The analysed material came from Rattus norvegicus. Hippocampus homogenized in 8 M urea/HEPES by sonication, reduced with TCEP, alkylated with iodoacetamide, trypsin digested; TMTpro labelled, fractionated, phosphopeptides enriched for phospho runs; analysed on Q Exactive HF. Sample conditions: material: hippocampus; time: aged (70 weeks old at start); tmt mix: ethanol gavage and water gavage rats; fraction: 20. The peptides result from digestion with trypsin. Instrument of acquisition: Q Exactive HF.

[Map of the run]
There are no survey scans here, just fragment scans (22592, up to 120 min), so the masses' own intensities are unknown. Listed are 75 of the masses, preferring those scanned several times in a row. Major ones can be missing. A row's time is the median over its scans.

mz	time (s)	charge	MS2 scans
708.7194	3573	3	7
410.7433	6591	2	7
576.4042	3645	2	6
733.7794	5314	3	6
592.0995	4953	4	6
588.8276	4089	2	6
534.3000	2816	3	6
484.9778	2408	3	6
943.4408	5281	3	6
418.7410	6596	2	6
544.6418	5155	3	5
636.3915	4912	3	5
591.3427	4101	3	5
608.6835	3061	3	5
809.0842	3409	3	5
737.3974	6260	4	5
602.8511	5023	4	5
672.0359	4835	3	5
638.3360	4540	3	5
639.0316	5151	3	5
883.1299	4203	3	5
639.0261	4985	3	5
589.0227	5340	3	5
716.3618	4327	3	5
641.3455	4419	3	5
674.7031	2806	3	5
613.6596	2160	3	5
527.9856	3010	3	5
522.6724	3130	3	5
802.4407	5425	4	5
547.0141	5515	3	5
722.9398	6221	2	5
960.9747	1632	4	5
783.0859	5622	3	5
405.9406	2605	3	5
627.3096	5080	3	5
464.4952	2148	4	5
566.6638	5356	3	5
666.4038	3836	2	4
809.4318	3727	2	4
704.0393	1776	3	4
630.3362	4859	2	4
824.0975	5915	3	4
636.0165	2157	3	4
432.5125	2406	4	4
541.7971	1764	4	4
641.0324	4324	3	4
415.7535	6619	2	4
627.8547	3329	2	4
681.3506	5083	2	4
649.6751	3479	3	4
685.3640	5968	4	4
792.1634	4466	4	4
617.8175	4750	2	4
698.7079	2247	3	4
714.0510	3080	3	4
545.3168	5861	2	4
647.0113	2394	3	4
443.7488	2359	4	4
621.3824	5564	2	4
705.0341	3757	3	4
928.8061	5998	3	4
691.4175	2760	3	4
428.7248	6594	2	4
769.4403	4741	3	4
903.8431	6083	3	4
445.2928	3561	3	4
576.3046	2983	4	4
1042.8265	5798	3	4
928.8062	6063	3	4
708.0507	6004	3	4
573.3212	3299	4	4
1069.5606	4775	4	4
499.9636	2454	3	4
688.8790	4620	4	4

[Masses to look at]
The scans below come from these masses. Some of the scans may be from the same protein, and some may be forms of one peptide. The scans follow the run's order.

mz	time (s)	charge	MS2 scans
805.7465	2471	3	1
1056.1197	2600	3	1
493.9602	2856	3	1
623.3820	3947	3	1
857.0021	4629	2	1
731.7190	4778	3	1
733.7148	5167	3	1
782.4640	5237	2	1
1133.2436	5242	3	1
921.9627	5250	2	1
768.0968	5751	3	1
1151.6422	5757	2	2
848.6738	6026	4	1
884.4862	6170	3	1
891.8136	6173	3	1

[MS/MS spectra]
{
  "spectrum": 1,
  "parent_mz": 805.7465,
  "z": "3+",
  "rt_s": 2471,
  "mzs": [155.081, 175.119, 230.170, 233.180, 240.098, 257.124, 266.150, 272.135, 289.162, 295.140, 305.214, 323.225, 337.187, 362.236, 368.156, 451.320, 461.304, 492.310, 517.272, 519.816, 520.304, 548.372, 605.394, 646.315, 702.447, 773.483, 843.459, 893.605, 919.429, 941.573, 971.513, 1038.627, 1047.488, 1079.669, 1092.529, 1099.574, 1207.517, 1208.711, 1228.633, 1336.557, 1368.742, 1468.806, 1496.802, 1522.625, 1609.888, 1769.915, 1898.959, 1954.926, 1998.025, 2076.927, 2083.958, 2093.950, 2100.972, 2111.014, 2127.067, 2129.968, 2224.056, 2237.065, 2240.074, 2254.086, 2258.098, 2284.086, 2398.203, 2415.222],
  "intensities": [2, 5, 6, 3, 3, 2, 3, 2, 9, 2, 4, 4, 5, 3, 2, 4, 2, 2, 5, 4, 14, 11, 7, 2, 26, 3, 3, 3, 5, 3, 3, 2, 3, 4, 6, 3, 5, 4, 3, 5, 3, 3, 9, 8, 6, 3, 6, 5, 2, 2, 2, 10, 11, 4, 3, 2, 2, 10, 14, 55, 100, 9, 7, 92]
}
Candidate: [TMTpro]-GVK[TMTpro]GEEC[Carbamidomethyl]QLC[Carbamidomethyl]EVENR
Probability: 99%
Not ruled out: none
Source protein: Attractin (Atrn, Q99J86)
Marked peaks: 175.119 y1; 289.162 y2; 517.272 y4; 646.315 y5; 919.429 y7; 1047.488 y8; 1207.517 y9; 1336.557 y10; 1522.625 y12; 1954.926 y13; 362.236 b1; 461.304 b2; 893.605 b3; 1079.669 b5; 1208.711 b6; 1368.742 b7; 1496.802 b8; 1609.888 b9; 1769.915 b10; 1898.959 b11; 1998.025 b12; 2127.067 b13; 272.135 y2-17; 1468.806 a8; 2415.222 parent; 305.214 tag ion

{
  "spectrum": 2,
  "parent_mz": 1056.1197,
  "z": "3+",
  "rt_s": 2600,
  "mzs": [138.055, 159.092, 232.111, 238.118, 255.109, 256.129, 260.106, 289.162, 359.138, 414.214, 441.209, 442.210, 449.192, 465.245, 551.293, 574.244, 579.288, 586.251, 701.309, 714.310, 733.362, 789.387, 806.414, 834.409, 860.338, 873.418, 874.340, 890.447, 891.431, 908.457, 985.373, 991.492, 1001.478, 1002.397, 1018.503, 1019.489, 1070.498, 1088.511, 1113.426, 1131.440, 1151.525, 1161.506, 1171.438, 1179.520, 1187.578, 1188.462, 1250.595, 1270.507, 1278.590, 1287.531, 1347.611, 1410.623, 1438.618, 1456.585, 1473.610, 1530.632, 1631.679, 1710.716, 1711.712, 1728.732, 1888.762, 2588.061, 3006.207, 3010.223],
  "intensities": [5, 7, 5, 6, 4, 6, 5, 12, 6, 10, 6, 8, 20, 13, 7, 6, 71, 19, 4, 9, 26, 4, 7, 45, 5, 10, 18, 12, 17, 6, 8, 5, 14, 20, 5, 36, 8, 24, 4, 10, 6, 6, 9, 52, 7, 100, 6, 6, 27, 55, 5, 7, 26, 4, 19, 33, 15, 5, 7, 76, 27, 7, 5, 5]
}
Candidate: [TMTpro]-C[Carbamidomethyl]NPGTGQC[Carbamidomethyl]VC[Carbamidomethyl]PTGWVGEQC[Carbamidomethyl]QHC[Carbamidomethyl]GGR
Probability: 99%
Not ruled out: none
Source protein: Attractin (Atrn, Q99J86)
Marked peaks: 289.162 y3; 449.192 y4; 586.251 y5; 714.310 y6; 874.340 y7; 1002.397 y8; 1131.440 y9; 1188.462 y10; 1287.531 y11; 1473.610 y12; 1530.632 y13; 1631.679 y14; 1728.732 y15; 1888.762 y16; 2588.061 y23; 465.245 b1; 579.288 b2; 733.362 b4; 834.409 b5; 891.431 b6; 1019.489 b7; 1179.520 b8; 1278.590 b9; 1438.618 b10; 985.373 y8-17; 1113.426 y9-18; 1171.438 y10-17; 1270.507 y11-17; 1456.585 y12-17; 1710.716 y15-18; 1711.712 y15-17; 873.418 b6-18; 1001.478 b7-18; 1161.506 b8-18; 551.293 a2; 806.414 a5; 991.492 a7; 1151.525 a8; 1250.595 a9; 1410.623 a10; 232.111 internal-C[Carbamidomethyl]V-28; 238.118 internal-PGT-18; 256.129 internal-PGT; 260.106 internal-C[Carbamidomethyl]V; 359.138 internal-C[Carbamidomethyl]PT; 441.209 internal-PGTGQ; 442.210 internal-PTGW; 159.092 immonium W

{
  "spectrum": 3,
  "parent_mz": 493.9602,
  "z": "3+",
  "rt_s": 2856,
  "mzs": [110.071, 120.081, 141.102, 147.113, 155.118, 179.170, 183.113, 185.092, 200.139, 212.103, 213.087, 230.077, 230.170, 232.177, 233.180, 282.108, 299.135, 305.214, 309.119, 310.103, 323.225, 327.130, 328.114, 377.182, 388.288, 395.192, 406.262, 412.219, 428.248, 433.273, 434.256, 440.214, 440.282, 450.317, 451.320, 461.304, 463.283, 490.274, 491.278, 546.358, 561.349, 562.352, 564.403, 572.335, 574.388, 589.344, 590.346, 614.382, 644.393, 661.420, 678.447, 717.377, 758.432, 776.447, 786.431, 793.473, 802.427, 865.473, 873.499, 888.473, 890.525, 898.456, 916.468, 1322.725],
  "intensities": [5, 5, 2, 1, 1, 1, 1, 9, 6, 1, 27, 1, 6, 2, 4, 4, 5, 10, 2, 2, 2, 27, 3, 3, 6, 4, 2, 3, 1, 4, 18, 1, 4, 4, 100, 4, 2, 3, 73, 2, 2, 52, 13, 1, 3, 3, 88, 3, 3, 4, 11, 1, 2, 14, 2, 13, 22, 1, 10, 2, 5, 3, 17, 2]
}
Candidate: [TMTpro]-EGVPDNIK[TMTpro]
Probability: 99%
Not ruled out: none
Source protein: Dedicator of cytokinesis protein 4 (Dock4, A0A8I5ZNR8)
Marked peaks: 451.320 y1; 564.403 y2; 678.447 y3; 793.473 y4; 890.525 y5; 434.256 b1; 491.278 b2; 590.346 b3; 802.427 b5; 916.468 b6; 661.420 y3-17; 776.447 y4-17; 873.499 y5-17; 572.335 b3-18; 898.456 b6-18; 406.262 a1; 463.283 a2; 562.352 a3; 888.473 a6; 185.092 internal-PD-28; 213.087 internal-PD; 230.077 internal-DN; 327.130 internal-PDN; 440.214 internal-PDNI; 305.214 tag ion

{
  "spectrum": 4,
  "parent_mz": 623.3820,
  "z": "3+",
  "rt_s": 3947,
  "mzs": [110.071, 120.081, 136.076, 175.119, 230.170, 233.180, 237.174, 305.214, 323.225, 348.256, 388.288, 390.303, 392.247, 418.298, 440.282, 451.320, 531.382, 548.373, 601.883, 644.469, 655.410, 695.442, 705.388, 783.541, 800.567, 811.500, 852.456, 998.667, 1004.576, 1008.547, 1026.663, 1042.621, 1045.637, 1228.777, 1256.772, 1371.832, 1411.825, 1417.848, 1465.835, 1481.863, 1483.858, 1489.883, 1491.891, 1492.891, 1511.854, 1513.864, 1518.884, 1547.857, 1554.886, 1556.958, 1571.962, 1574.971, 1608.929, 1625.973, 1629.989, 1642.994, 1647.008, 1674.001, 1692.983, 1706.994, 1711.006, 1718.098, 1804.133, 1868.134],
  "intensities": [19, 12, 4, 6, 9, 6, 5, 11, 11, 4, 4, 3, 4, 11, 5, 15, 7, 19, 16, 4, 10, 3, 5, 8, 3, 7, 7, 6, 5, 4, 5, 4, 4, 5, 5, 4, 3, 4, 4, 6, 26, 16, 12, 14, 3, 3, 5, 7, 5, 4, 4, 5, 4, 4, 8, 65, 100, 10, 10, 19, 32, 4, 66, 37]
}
Candidate: [TMTpro]-ILIRPEM[Oxidation]FPK[TMTpro]
Probability: 90%
Not ruled out: none
Source protein: Dedicator of cytokinesis protein 4 (Dock4, A0A8I5ZNR8)
Marked peaks: 451.320 y1; 548.373 y2; 695.442 y3; 418.298 b1; 531.382 b2; 644.469 b3; 800.567 b4; 1026.663 b6; 1004.576 y6-64; 783.541 b4-17; 1256.772 b8-64; 390.303 a1; 998.667 a6; 1868.134 parent; 120.081 immonium F; 305.214 tag ion

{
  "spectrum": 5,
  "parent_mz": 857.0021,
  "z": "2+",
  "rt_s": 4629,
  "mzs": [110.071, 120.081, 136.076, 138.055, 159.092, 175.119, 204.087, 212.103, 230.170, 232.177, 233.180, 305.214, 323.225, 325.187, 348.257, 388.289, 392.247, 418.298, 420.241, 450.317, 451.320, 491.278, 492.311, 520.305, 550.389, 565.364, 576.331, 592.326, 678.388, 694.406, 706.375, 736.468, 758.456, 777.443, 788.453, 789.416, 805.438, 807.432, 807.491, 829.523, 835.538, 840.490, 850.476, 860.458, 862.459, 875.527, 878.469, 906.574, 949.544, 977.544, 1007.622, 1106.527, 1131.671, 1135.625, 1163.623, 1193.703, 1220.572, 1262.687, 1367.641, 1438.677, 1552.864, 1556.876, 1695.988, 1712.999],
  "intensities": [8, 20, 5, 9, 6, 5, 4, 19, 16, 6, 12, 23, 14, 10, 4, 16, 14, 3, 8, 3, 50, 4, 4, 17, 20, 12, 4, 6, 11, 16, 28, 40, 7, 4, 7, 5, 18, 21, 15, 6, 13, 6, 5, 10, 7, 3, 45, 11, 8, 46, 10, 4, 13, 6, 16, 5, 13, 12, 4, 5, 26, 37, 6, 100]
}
Candidate: [TMTpro]-SQWTAVWVK[TMTpro]
Probability: 99%
Not ruled out: none
Source protein: Serine incorporator 1 (Serinc1, Q7TNK0)
Marked peaks: 451.320 y1; 550.389 y2; 736.468 y3; 835.538 y4; 906.574 y5; 1007.622 y6; 1193.703 y7; 392.247 b1; 520.305 b2; 807.432 b4; 878.469 b5; 977.544 b6; 1163.623 b7; 1262.687 b8; 789.416 b4-18; 860.458 b5-18; 492.311 a2; 678.388 a3; 850.476 a5; 949.544 a6; 1135.625 a7; 1712.999 parent; 159.092 immonium W; 305.214 tag ion
Likely interfering peptide: [TMTpro]-DATNVGDEGGFAPNILENK[TMTpro] (3+, m/z 857.12): 491.278 b2; 565.364 y2; 592.326 b3; 694.406 y3; 805.438 b5; 807.491 y4; 862.459 b6; 1106.527 b8; 1131.671 y7; 1220.572 b10; 1367.641 b11; 1438.677 b12

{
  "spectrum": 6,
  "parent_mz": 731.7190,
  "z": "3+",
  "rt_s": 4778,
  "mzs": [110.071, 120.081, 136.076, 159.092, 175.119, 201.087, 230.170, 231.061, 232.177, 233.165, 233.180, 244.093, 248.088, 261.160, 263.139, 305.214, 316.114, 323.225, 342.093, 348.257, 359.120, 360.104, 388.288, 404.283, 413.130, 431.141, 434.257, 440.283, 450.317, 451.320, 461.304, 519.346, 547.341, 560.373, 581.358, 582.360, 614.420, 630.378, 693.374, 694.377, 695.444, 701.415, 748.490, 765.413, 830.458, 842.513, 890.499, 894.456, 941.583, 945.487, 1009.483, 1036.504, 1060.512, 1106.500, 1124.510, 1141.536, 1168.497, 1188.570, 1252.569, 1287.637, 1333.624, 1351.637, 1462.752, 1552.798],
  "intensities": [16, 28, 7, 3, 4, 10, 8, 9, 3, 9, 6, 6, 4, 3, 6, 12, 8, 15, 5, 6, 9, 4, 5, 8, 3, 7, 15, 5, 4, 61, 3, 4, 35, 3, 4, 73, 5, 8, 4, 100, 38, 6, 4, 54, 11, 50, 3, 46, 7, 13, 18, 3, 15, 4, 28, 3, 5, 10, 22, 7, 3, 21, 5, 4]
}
Candidate: [TMTpro]-EIM[Oxidation]AEDDQVFLMK[TMTpro]
Probability: 99%
Not ruled out: none
Source protein: Cytoplasmic dynein 1 light intermediate chain 1 (Dync1li1, Q9QXU8)
Marked peaks: 451.320 y1; 582.360 y2; 695.444 y3; 842.513 y4; 941.583 y5; 434.257 b1; 547.341 b2; 694.377 b3; 765.413 b4; 894.456 b5; 1009.483 b6; 1124.510 b7; 1252.569 b8; 1351.637 b9; 630.378 b3-64; 701.415 b4-64; 830.458 b5-64; 945.487 b6-64; 1060.512 b7-64; 1106.500 b7-18; 1188.570 b8-64; 1287.637 b9-64; 1333.624 b9-18; 519.346 a2; 201.087 internal-AE; 231.061 internal-DD; 233.165 internal-FL-28; 244.093 internal-DQ; 261.160 internal-FL; 316.114 internal-AED; 342.093 internal-EDD-18; 359.120 internal-DDQ; 360.104 internal-EDD; 431.141 internal-AEDD; 120.081 immonium F; 305.214 tag ion

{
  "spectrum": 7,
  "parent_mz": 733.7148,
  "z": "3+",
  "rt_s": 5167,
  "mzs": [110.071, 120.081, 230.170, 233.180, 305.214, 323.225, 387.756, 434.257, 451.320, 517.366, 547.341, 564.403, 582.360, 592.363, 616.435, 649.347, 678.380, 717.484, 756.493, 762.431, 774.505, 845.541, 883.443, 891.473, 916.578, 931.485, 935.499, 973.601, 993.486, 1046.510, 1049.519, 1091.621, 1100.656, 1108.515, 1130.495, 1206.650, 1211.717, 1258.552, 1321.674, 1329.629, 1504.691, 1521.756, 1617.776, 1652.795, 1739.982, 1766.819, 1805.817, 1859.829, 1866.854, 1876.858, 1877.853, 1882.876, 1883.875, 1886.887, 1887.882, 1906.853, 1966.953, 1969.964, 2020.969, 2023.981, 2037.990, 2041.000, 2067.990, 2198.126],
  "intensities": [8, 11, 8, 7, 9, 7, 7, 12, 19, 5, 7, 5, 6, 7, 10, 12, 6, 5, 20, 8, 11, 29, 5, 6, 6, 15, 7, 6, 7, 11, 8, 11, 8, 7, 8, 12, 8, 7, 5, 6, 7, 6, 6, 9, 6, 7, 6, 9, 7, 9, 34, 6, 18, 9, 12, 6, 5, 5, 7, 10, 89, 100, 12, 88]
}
Against scan 6, this peptide measures about 5.99 Da heavier. The peaks in common include scan 6's b1, b2, y1 and y2. Moved by the same mass: that scan's b7 to 1130.495, b8 to 1258.552.
Candidate: [TMTpro]-EIMAEDDQVFLMK[TMTpro] with a sodium ion in place of a proton (+21.982 Da) (unlocalised)
Probability: 90%
Not ruled out: none
Source protein: Cytoplasmic dynein 1 light intermediate chain 1 (Dync1li1, Q9QXU8)
Marked peaks: 451.320 y1; 582.360 y2; 1206.650 y7; 1321.674 y8; 1521.756 y10; 1652.795 y11; 883.443 y12^2+; 434.257 b1; 547.341 b2; 678.380 b3; 993.486 b6; 1130.495 b7; 1258.552 b8; 1504.691 b10; 1617.776 b11; 120.081 immonium F; 305.214 tag ion

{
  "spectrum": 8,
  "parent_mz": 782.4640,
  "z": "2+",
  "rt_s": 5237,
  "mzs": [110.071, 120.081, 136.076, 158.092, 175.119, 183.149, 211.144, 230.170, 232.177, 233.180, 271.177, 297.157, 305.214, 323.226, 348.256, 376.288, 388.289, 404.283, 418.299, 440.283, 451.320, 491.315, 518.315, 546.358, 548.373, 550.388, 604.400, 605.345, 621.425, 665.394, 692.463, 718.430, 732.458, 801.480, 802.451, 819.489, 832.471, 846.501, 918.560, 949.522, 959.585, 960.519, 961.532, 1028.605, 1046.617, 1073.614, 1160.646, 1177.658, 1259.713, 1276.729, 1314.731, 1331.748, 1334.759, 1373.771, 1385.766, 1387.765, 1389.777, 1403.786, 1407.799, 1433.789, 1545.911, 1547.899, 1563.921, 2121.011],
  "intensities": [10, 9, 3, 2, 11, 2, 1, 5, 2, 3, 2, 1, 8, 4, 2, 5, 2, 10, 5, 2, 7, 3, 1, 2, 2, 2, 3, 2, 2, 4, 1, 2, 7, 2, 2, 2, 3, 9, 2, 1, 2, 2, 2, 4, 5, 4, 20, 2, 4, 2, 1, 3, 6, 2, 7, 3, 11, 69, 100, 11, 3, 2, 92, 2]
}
Candidate: [TMTpro]-VSLQNLSMVLR
Probability: 99%
Not ruled out: none
Source protein: Tetratricopeptide repeat protein 5 (Ttc5, Q5BK48)
Marked peaks: 175.119 y1; 518.315 y4; 605.345 y5; 718.430 y6; 832.471 y7; 1073.614 y9; 1160.646 y10; 404.283 b1; 491.315 b2; 604.400 b3; 732.458 b4; 846.501 b5; 959.585 b6; 1046.617 b7; 1177.658 b8; 1276.729 b9; 158.092 y1-17; 271.177 y2-17; 1028.605 b7-18; 376.288 a1; 1563.921 parent; 305.214 tag ion
Likely interfering peptide: [TMTpro]-LQVSSVLSQPLAQAAVK[TMTpro] (3+, m/z 783.15): 451.320 y1; 546.358 b2; 550.388 y2; 621.425 y3; 692.463 y4; 819.489 b5; 918.560 b6

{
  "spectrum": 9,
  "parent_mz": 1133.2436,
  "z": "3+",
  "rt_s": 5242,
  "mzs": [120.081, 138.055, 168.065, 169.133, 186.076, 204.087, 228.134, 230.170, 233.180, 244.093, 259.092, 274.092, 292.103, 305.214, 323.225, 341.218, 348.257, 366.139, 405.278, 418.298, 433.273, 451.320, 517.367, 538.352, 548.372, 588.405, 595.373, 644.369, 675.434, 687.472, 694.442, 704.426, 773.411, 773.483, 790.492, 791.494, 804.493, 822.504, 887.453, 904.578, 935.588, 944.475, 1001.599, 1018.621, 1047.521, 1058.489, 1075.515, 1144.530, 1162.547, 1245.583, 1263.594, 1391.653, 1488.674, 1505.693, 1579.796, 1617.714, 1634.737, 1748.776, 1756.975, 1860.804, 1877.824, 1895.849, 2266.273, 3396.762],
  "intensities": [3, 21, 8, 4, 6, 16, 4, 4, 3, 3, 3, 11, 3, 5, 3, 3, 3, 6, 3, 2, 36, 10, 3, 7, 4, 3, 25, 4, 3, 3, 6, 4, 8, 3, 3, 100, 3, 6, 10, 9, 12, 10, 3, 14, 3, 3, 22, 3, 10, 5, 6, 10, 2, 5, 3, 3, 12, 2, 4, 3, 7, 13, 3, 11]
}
Candidate: [TMTpro]-QPNENGMSTQNENFEEIINLPVGSK[TMTpro]
Probability: 99%
Not ruled out: none
Source protein: Microtubule-associated protein 7 (Map7, A0ABK0L9L9)
Marked peaks: 451.320 y1; 538.352 y2; 595.373 y3; 694.442 y4; 791.494 y5; 904.578 y6; 1018.621 y7; 433.273 b1; 644.369 b3; 773.411 b4; 887.453 b5; 944.475 b6; 1075.515 b7; 1162.547 b8; 1263.594 b9; 1391.653 b10; 1505.693 b11; 1634.737 b12; 1748.776 b13; 1895.849 b14; 773.483 y5-18; 1001.599 y7-17; 1058.489 b7-17; 1144.530 b8-18; 1245.583 b9-18; 1488.674 b11-17; 1617.714 b12-17; 1877.824 b14-18; 405.278 a1; 1047.521 a7; 228.134 internal-IN; 244.093 internal-NE; 259.092 internal-EE; 341.218 internal-IIN; 120.081 immonium F; 305.214 tag ion

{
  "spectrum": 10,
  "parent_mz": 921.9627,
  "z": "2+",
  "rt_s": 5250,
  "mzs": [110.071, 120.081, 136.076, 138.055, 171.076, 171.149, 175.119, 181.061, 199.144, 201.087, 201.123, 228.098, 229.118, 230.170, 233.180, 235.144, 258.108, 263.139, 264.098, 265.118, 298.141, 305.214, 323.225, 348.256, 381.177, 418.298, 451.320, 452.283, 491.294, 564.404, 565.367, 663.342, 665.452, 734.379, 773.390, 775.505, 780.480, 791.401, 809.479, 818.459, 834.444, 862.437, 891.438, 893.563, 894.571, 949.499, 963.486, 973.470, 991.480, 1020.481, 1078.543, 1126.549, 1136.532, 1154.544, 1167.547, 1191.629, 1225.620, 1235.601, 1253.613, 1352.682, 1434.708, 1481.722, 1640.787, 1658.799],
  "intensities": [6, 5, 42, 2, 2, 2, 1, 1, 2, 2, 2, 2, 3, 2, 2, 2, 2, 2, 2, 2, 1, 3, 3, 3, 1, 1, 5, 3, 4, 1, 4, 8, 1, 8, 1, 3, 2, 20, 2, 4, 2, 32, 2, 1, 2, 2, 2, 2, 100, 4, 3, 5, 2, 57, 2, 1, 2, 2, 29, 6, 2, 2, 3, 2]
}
Candidate: no reliable match
Some peaks fit a peptide that may have been co-isolated: [TMTpro]-AAELEMELNEHSLVIDTLK[TMTpro] (3+, m/z 921.84): 451.320 y1; 564.404 y2; 665.452 y3; 780.480 y4; 818.459 b5; 893.563 y5; 949.499 b6; 1078.543 b7; 1191.629 b8; 1434.708 b10; 1658.799 b12

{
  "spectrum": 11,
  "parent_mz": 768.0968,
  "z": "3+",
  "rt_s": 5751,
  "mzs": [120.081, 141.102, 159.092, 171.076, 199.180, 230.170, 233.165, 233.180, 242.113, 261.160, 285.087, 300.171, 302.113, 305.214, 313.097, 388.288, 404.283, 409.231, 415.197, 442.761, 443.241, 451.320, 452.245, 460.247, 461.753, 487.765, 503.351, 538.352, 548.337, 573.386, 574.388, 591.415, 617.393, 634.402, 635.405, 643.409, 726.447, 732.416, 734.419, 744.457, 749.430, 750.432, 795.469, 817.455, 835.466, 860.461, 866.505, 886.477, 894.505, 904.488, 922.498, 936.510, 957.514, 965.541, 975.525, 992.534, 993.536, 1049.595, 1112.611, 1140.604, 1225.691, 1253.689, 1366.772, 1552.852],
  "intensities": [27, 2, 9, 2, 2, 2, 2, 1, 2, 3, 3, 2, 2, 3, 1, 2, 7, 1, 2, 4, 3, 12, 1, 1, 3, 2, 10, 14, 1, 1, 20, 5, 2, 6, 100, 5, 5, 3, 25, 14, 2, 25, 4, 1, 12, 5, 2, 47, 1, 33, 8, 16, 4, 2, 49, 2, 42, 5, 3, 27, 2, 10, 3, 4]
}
Candidate: [TMTpro]-VVAC[Carbamidomethyl]TSAFLLWDPSK[TMTpro]
Probability: 99%
Not ruled out: none
Source protein: Flavin reductase (NADPH) (Blvrb, A0A8I5ZUN1)
Marked peaks: 451.320 y1; 538.352 y2; 635.405 y3; 750.432 y4; 936.510 y5; 1049.595 y6; 404.283 b1; 503.351 b2; 574.388 b3; 734.419 b4; 835.466 b5; 922.498 b6; 993.536 b7; 1140.604 b8; 1253.689 b9; 1366.772 b10; 1552.852 b11; 617.393 y3-18; 732.416 y4-18; 460.247 y5-17^2+; 817.455 b5-18; 904.488 b6-18; 975.525 b7-18; 894.505 a6; 965.541 a7; 1112.611 a8; 1225.691 a9; 233.165 internal-FL-28; 261.160 internal-FL; 300.171 internal-LW; 302.113 internal-WD; 415.197 internal-LWD; 120.081 immonium F; 159.092 immonium W; 305.214 tag ion

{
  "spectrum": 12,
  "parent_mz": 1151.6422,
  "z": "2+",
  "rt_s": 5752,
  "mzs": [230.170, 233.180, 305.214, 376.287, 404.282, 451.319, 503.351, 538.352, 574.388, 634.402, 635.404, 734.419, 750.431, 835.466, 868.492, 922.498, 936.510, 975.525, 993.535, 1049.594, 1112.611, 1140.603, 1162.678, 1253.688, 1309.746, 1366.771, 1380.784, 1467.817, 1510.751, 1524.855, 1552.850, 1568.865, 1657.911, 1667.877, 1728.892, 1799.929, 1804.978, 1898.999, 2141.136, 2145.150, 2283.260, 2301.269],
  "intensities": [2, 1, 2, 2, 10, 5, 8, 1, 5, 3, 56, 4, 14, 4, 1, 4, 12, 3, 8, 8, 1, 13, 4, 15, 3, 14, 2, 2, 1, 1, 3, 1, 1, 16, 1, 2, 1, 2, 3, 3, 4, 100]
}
Same neutral mass as scan 11, in a different charge state and at about the same time. Shared peaks include that scan's b10, b11, y1, y2, y3, y4, y5 and y6.
Candidate: [TMTpro]-VVAC[Carbamidomethyl]TSAFLLWDPSK[TMTpro]
Probability: 99%
Not ruled out: none
Source protein: Flavin reductase (NADPH) (Blvrb, A0A8I5ZUN1)
Marked peaks: 451.319 y1; 538.352 y2; 635.404 y3; 750.431 y4; 936.510 y5; 1049.594 y6; 1162.678 y7; 1309.746 y8; 1380.784 y9; 1467.817 y10; 1568.865 y11; 1728.892 y12; 1799.929 y13; 1898.999 y14; 404.282 b1; 503.351 b2; 574.388 b3; 734.419 b4; 835.466 b5; 922.498 b6; 993.535 b7; 1140.603 b8; 1253.688 b9; 1366.771 b10; 1552.850 b11; 1667.877 b12; 975.525 b7-18; 376.287 a1; 1112.611 a8; 1524.855 a11; 305.214 tag ion

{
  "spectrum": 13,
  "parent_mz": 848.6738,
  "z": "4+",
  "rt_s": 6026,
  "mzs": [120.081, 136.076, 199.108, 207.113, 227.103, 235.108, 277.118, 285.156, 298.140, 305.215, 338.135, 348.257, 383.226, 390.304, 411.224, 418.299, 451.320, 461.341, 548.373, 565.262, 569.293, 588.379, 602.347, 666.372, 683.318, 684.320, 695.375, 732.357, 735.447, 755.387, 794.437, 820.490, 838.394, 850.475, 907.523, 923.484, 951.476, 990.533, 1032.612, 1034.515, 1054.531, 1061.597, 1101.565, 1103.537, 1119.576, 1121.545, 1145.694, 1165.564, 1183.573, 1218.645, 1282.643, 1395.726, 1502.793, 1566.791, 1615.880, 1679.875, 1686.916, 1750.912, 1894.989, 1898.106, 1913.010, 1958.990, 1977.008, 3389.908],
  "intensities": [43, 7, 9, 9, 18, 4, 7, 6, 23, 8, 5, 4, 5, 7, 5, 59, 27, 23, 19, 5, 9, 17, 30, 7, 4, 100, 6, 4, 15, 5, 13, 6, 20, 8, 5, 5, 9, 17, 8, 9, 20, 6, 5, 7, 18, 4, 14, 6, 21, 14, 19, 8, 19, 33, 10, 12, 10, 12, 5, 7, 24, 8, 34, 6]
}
Candidate: [TMTpro]-IC[Trioxidation]DPGLTSFEPEALGNLVEGM[Oxidation]DFHK[TMTpro]
Probability: 90%
Not ruled out: none
Source protein: Calcium/calmodulin-dependent protein kinase type II subunit gamma (Camk2g, P11730)
Marked peaks: 451.320 y1; 588.379 y2; 735.447 y3; 850.475 y4; 1054.531 y6; 1183.573 y7; 1282.643 y8; 1395.726 y9; 755.387 y10^2+; 1566.791 y11; 1679.875 y12; 1750.912 y13; 1977.008 y15; 418.299 b1; 569.293 b2; 684.320 b3; 838.394 b5; 951.476 b6; 990.533 y6-64; 1119.576 y7-64; 1165.564 y7-18; 1218.645 y8-64; 1502.793 y11-64; 1615.880 y12-64; 1686.916 y13-64; 1913.010 y15-64; 1958.990 y15-18; 1034.515 b7-18; 1121.545 b8-18; 390.304 a1; 923.484 a6; 199.108 internal-EP-28; 207.113 internal-SF-28; 227.103 internal-EP; 235.108 internal-SF; 277.118 internal-FE; 285.156 internal-LGN; 298.140 internal-PEA; 411.224 internal-PEAL; 120.081 immonium F; 305.215 tag ion

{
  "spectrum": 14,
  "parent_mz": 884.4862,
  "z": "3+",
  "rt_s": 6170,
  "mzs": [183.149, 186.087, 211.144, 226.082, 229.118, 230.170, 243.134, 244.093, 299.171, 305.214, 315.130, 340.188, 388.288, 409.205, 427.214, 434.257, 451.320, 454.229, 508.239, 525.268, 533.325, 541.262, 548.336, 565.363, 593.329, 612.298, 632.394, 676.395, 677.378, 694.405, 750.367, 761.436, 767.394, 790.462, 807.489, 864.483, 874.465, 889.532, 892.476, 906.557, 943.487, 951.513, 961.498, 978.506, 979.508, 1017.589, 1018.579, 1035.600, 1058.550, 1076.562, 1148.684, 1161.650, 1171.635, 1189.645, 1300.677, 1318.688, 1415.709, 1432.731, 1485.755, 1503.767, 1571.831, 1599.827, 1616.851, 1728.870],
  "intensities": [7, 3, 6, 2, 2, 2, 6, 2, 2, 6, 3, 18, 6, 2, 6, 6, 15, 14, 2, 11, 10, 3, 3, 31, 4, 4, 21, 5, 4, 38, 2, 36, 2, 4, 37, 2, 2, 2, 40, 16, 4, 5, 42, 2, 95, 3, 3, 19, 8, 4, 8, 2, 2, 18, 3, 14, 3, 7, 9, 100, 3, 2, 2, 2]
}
Candidate: [TMTpro]-EVVEMSPLENAIEVLENK[TMTpro]
Probability: 99%
Not ruled out: none
Source protein: Dedicator of cytokinesis protein 4 (Dock4, A0A8I5ZNR8)
Marked peaks: 451.320 y1; 565.363 y2; 694.405 y3; 807.489 y4; 906.557 y5; 1035.600 y6; 1148.684 y7; 434.257 b1; 533.325 b2; 632.394 b3; 761.436 b4; 892.476 b5; 979.508 b6; 1076.562 b7; 1189.645 b8; 1318.688 b9; 1432.731 b10; 1503.767 b11; 1616.851 b12; 548.336 y2-17; 676.395 y3-18; 677.378 y3-17; 790.462 y4-17; 889.532 y5-17; 1017.589 y6-18; 1018.579 y6-17; 874.465 b5-18; 961.498 b6-18; 1058.550 b7-18; 1171.635 b8-18; 1300.677 b9-18; 1415.709 b10-17; 1485.755 b11-18; 1599.827 b12-17; 1728.870 b13-17; 864.483 a5; 951.513 a6; 1161.650 a8; 183.149 internal-PL-28; 186.087 internal-NA; 211.144 internal-PL; 226.082 internal-EN-18; 229.118 internal-VE; 243.134 internal-LE; 244.093 internal-EN; 299.171 internal-NAI; 315.130 internal-ENA; 340.188 internal-PLE; 454.229 internal-PLEN; 525.268 internal-PLENA; 305.214 tag ion

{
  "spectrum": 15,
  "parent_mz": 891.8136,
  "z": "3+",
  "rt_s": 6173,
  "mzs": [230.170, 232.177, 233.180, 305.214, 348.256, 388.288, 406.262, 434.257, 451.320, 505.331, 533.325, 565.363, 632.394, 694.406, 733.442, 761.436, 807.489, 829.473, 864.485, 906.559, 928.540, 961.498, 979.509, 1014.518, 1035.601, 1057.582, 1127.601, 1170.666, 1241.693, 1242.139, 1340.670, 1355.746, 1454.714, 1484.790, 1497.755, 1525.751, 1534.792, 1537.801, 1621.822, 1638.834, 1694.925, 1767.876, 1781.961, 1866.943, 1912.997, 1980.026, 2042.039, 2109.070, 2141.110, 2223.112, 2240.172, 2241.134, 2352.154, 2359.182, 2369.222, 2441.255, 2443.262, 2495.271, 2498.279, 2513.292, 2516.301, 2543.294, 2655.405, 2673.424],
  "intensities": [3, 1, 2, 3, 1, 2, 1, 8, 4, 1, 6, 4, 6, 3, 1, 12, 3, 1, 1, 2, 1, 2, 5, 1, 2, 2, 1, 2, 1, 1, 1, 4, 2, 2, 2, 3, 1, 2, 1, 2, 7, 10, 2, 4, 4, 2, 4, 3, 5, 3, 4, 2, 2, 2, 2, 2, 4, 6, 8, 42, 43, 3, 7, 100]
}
Against scan 14, the neutral mass is about 21.98 Da heavier. Recurring here: scan 14's b4, b6, y1, y2, y3, y4, y5 and y6. Moved by the same mass: scan 14's b9 to 1340.670, b10 to 1454.714, b11 to 1525.751, b12 to 1638.834.
Candidate: [TMTpro]-EVVEMSPLENAIEVLENK[TMTpro] with a sodium ion in place of a proton (+21.982 Da) (unlocalised)
Probability: 90%
Not ruled out: none
Source protein: Dedicator of cytokinesis protein 4 (Dock4, A0A8I5ZNR8)
Marked peaks: 451.320 y1; 565.363 y2; 694.406 y3; 807.489 y4; 906.559 y5; 1035.601 y6; 1484.790 y10; 1694.925 y12; 1781.961 y13; 1912.997 y14; 2042.039 y15; 2141.110 y16; 2240.172 y17; 434.257 b1; 533.325 b2; 632.394 b3; 761.436 b4; 979.509 b6; 1340.670 b9; 1454.714 b10; 1525.751 b11; 1638.834 b12; 1767.876 b13; 1866.943 b14; 1980.026 b15; 2109.070 b16; 2223.112 b17; 961.498 b6-18; 406.262 a1; 505.331 a2; 733.442 a4; 1497.755 a11; 2673.424 parent; 305.214 tag ion

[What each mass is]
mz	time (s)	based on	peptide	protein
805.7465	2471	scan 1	[TMTpro]-GVK[TMTpro]GEEC[Carbamidomethyl]QLC[Carbamidomethyl]EVENR	Atrn
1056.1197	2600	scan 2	[TMTpro]-C[Carbamidomethyl]NPGTGQC[Carbamidomethyl]VC[Carbamidomethyl]PTGWVGEQC[Carbamidomethyl]QHC[Carbamidomethyl]GGR	Atrn
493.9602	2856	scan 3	[TMTpro]-EGVPDNIK[TMTpro]	Dock4
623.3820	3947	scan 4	[TMTpro]-ILIRPEM[Oxidation]FPK[TMTpro]	Dock4
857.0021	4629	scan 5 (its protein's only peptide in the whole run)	[TMTpro]-SQWTAVWVK[TMTpro]	Serinc1 (rests on one peptide)
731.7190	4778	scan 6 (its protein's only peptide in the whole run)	[TMTpro]-EIM[Oxidation]AEDDQVFLMK[TMTpro]	Dync1li1 (rests on one peptide)
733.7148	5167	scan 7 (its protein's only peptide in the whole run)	[TMTpro]-EIMAEDDQVFLMK[TMTpro] and a sodium ion in place of a proton (+21.982 Da), position not fixed by the fragments	Dync1li1 (rests on one peptide)
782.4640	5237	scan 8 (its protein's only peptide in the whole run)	[TMTpro]-VSLQNLSMVLR	Ttc5 (rests on one peptide)
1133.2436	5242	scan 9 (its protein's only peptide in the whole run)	[TMTpro]-QPNENGMSTQNENFEEIINLPVGSK[TMTpro]	Map7 (rests on one peptide)
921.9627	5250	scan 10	unknown	-
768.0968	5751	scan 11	[TMTpro]-VVAC[Carbamidomethyl]TSAFLLWDPSK[TMTpro]	Blvrb
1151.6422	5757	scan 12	[TMTpro]-VVAC[Carbamidomethyl]TSAFLLWDPSK[TMTpro]	Blvrb
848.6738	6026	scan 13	[TMTpro]-IC[Trioxidation]DPGLTSFEPEALGNLVEGM[Oxidation]DFHK[TMTpro]	Camk2g
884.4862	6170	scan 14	[TMTpro]-EVVEMSPLENAIEVLENK[TMTpro]	Dock4
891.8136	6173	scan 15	[TMTpro]-EVVEMSPLENAIEVLENK[TMTpro] plus a sodium ion in place of a proton (+21.982 Da), site not determined	Dock4

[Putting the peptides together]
- Scans 1 and 2: 2 peptides of Attractin (Atrn, Q99J86). These scans cover residues 114-138 and 1134-1148 of its 1432 residues.
- Scans 3, 4, 14 and 15: 3 peptides of Dedicator of cytokinesis protein 4 (Dock4, A0A8I5ZNR8). These scans cover residues 957-966, 1407-1414 and 1471-1488 of its 1978 residues.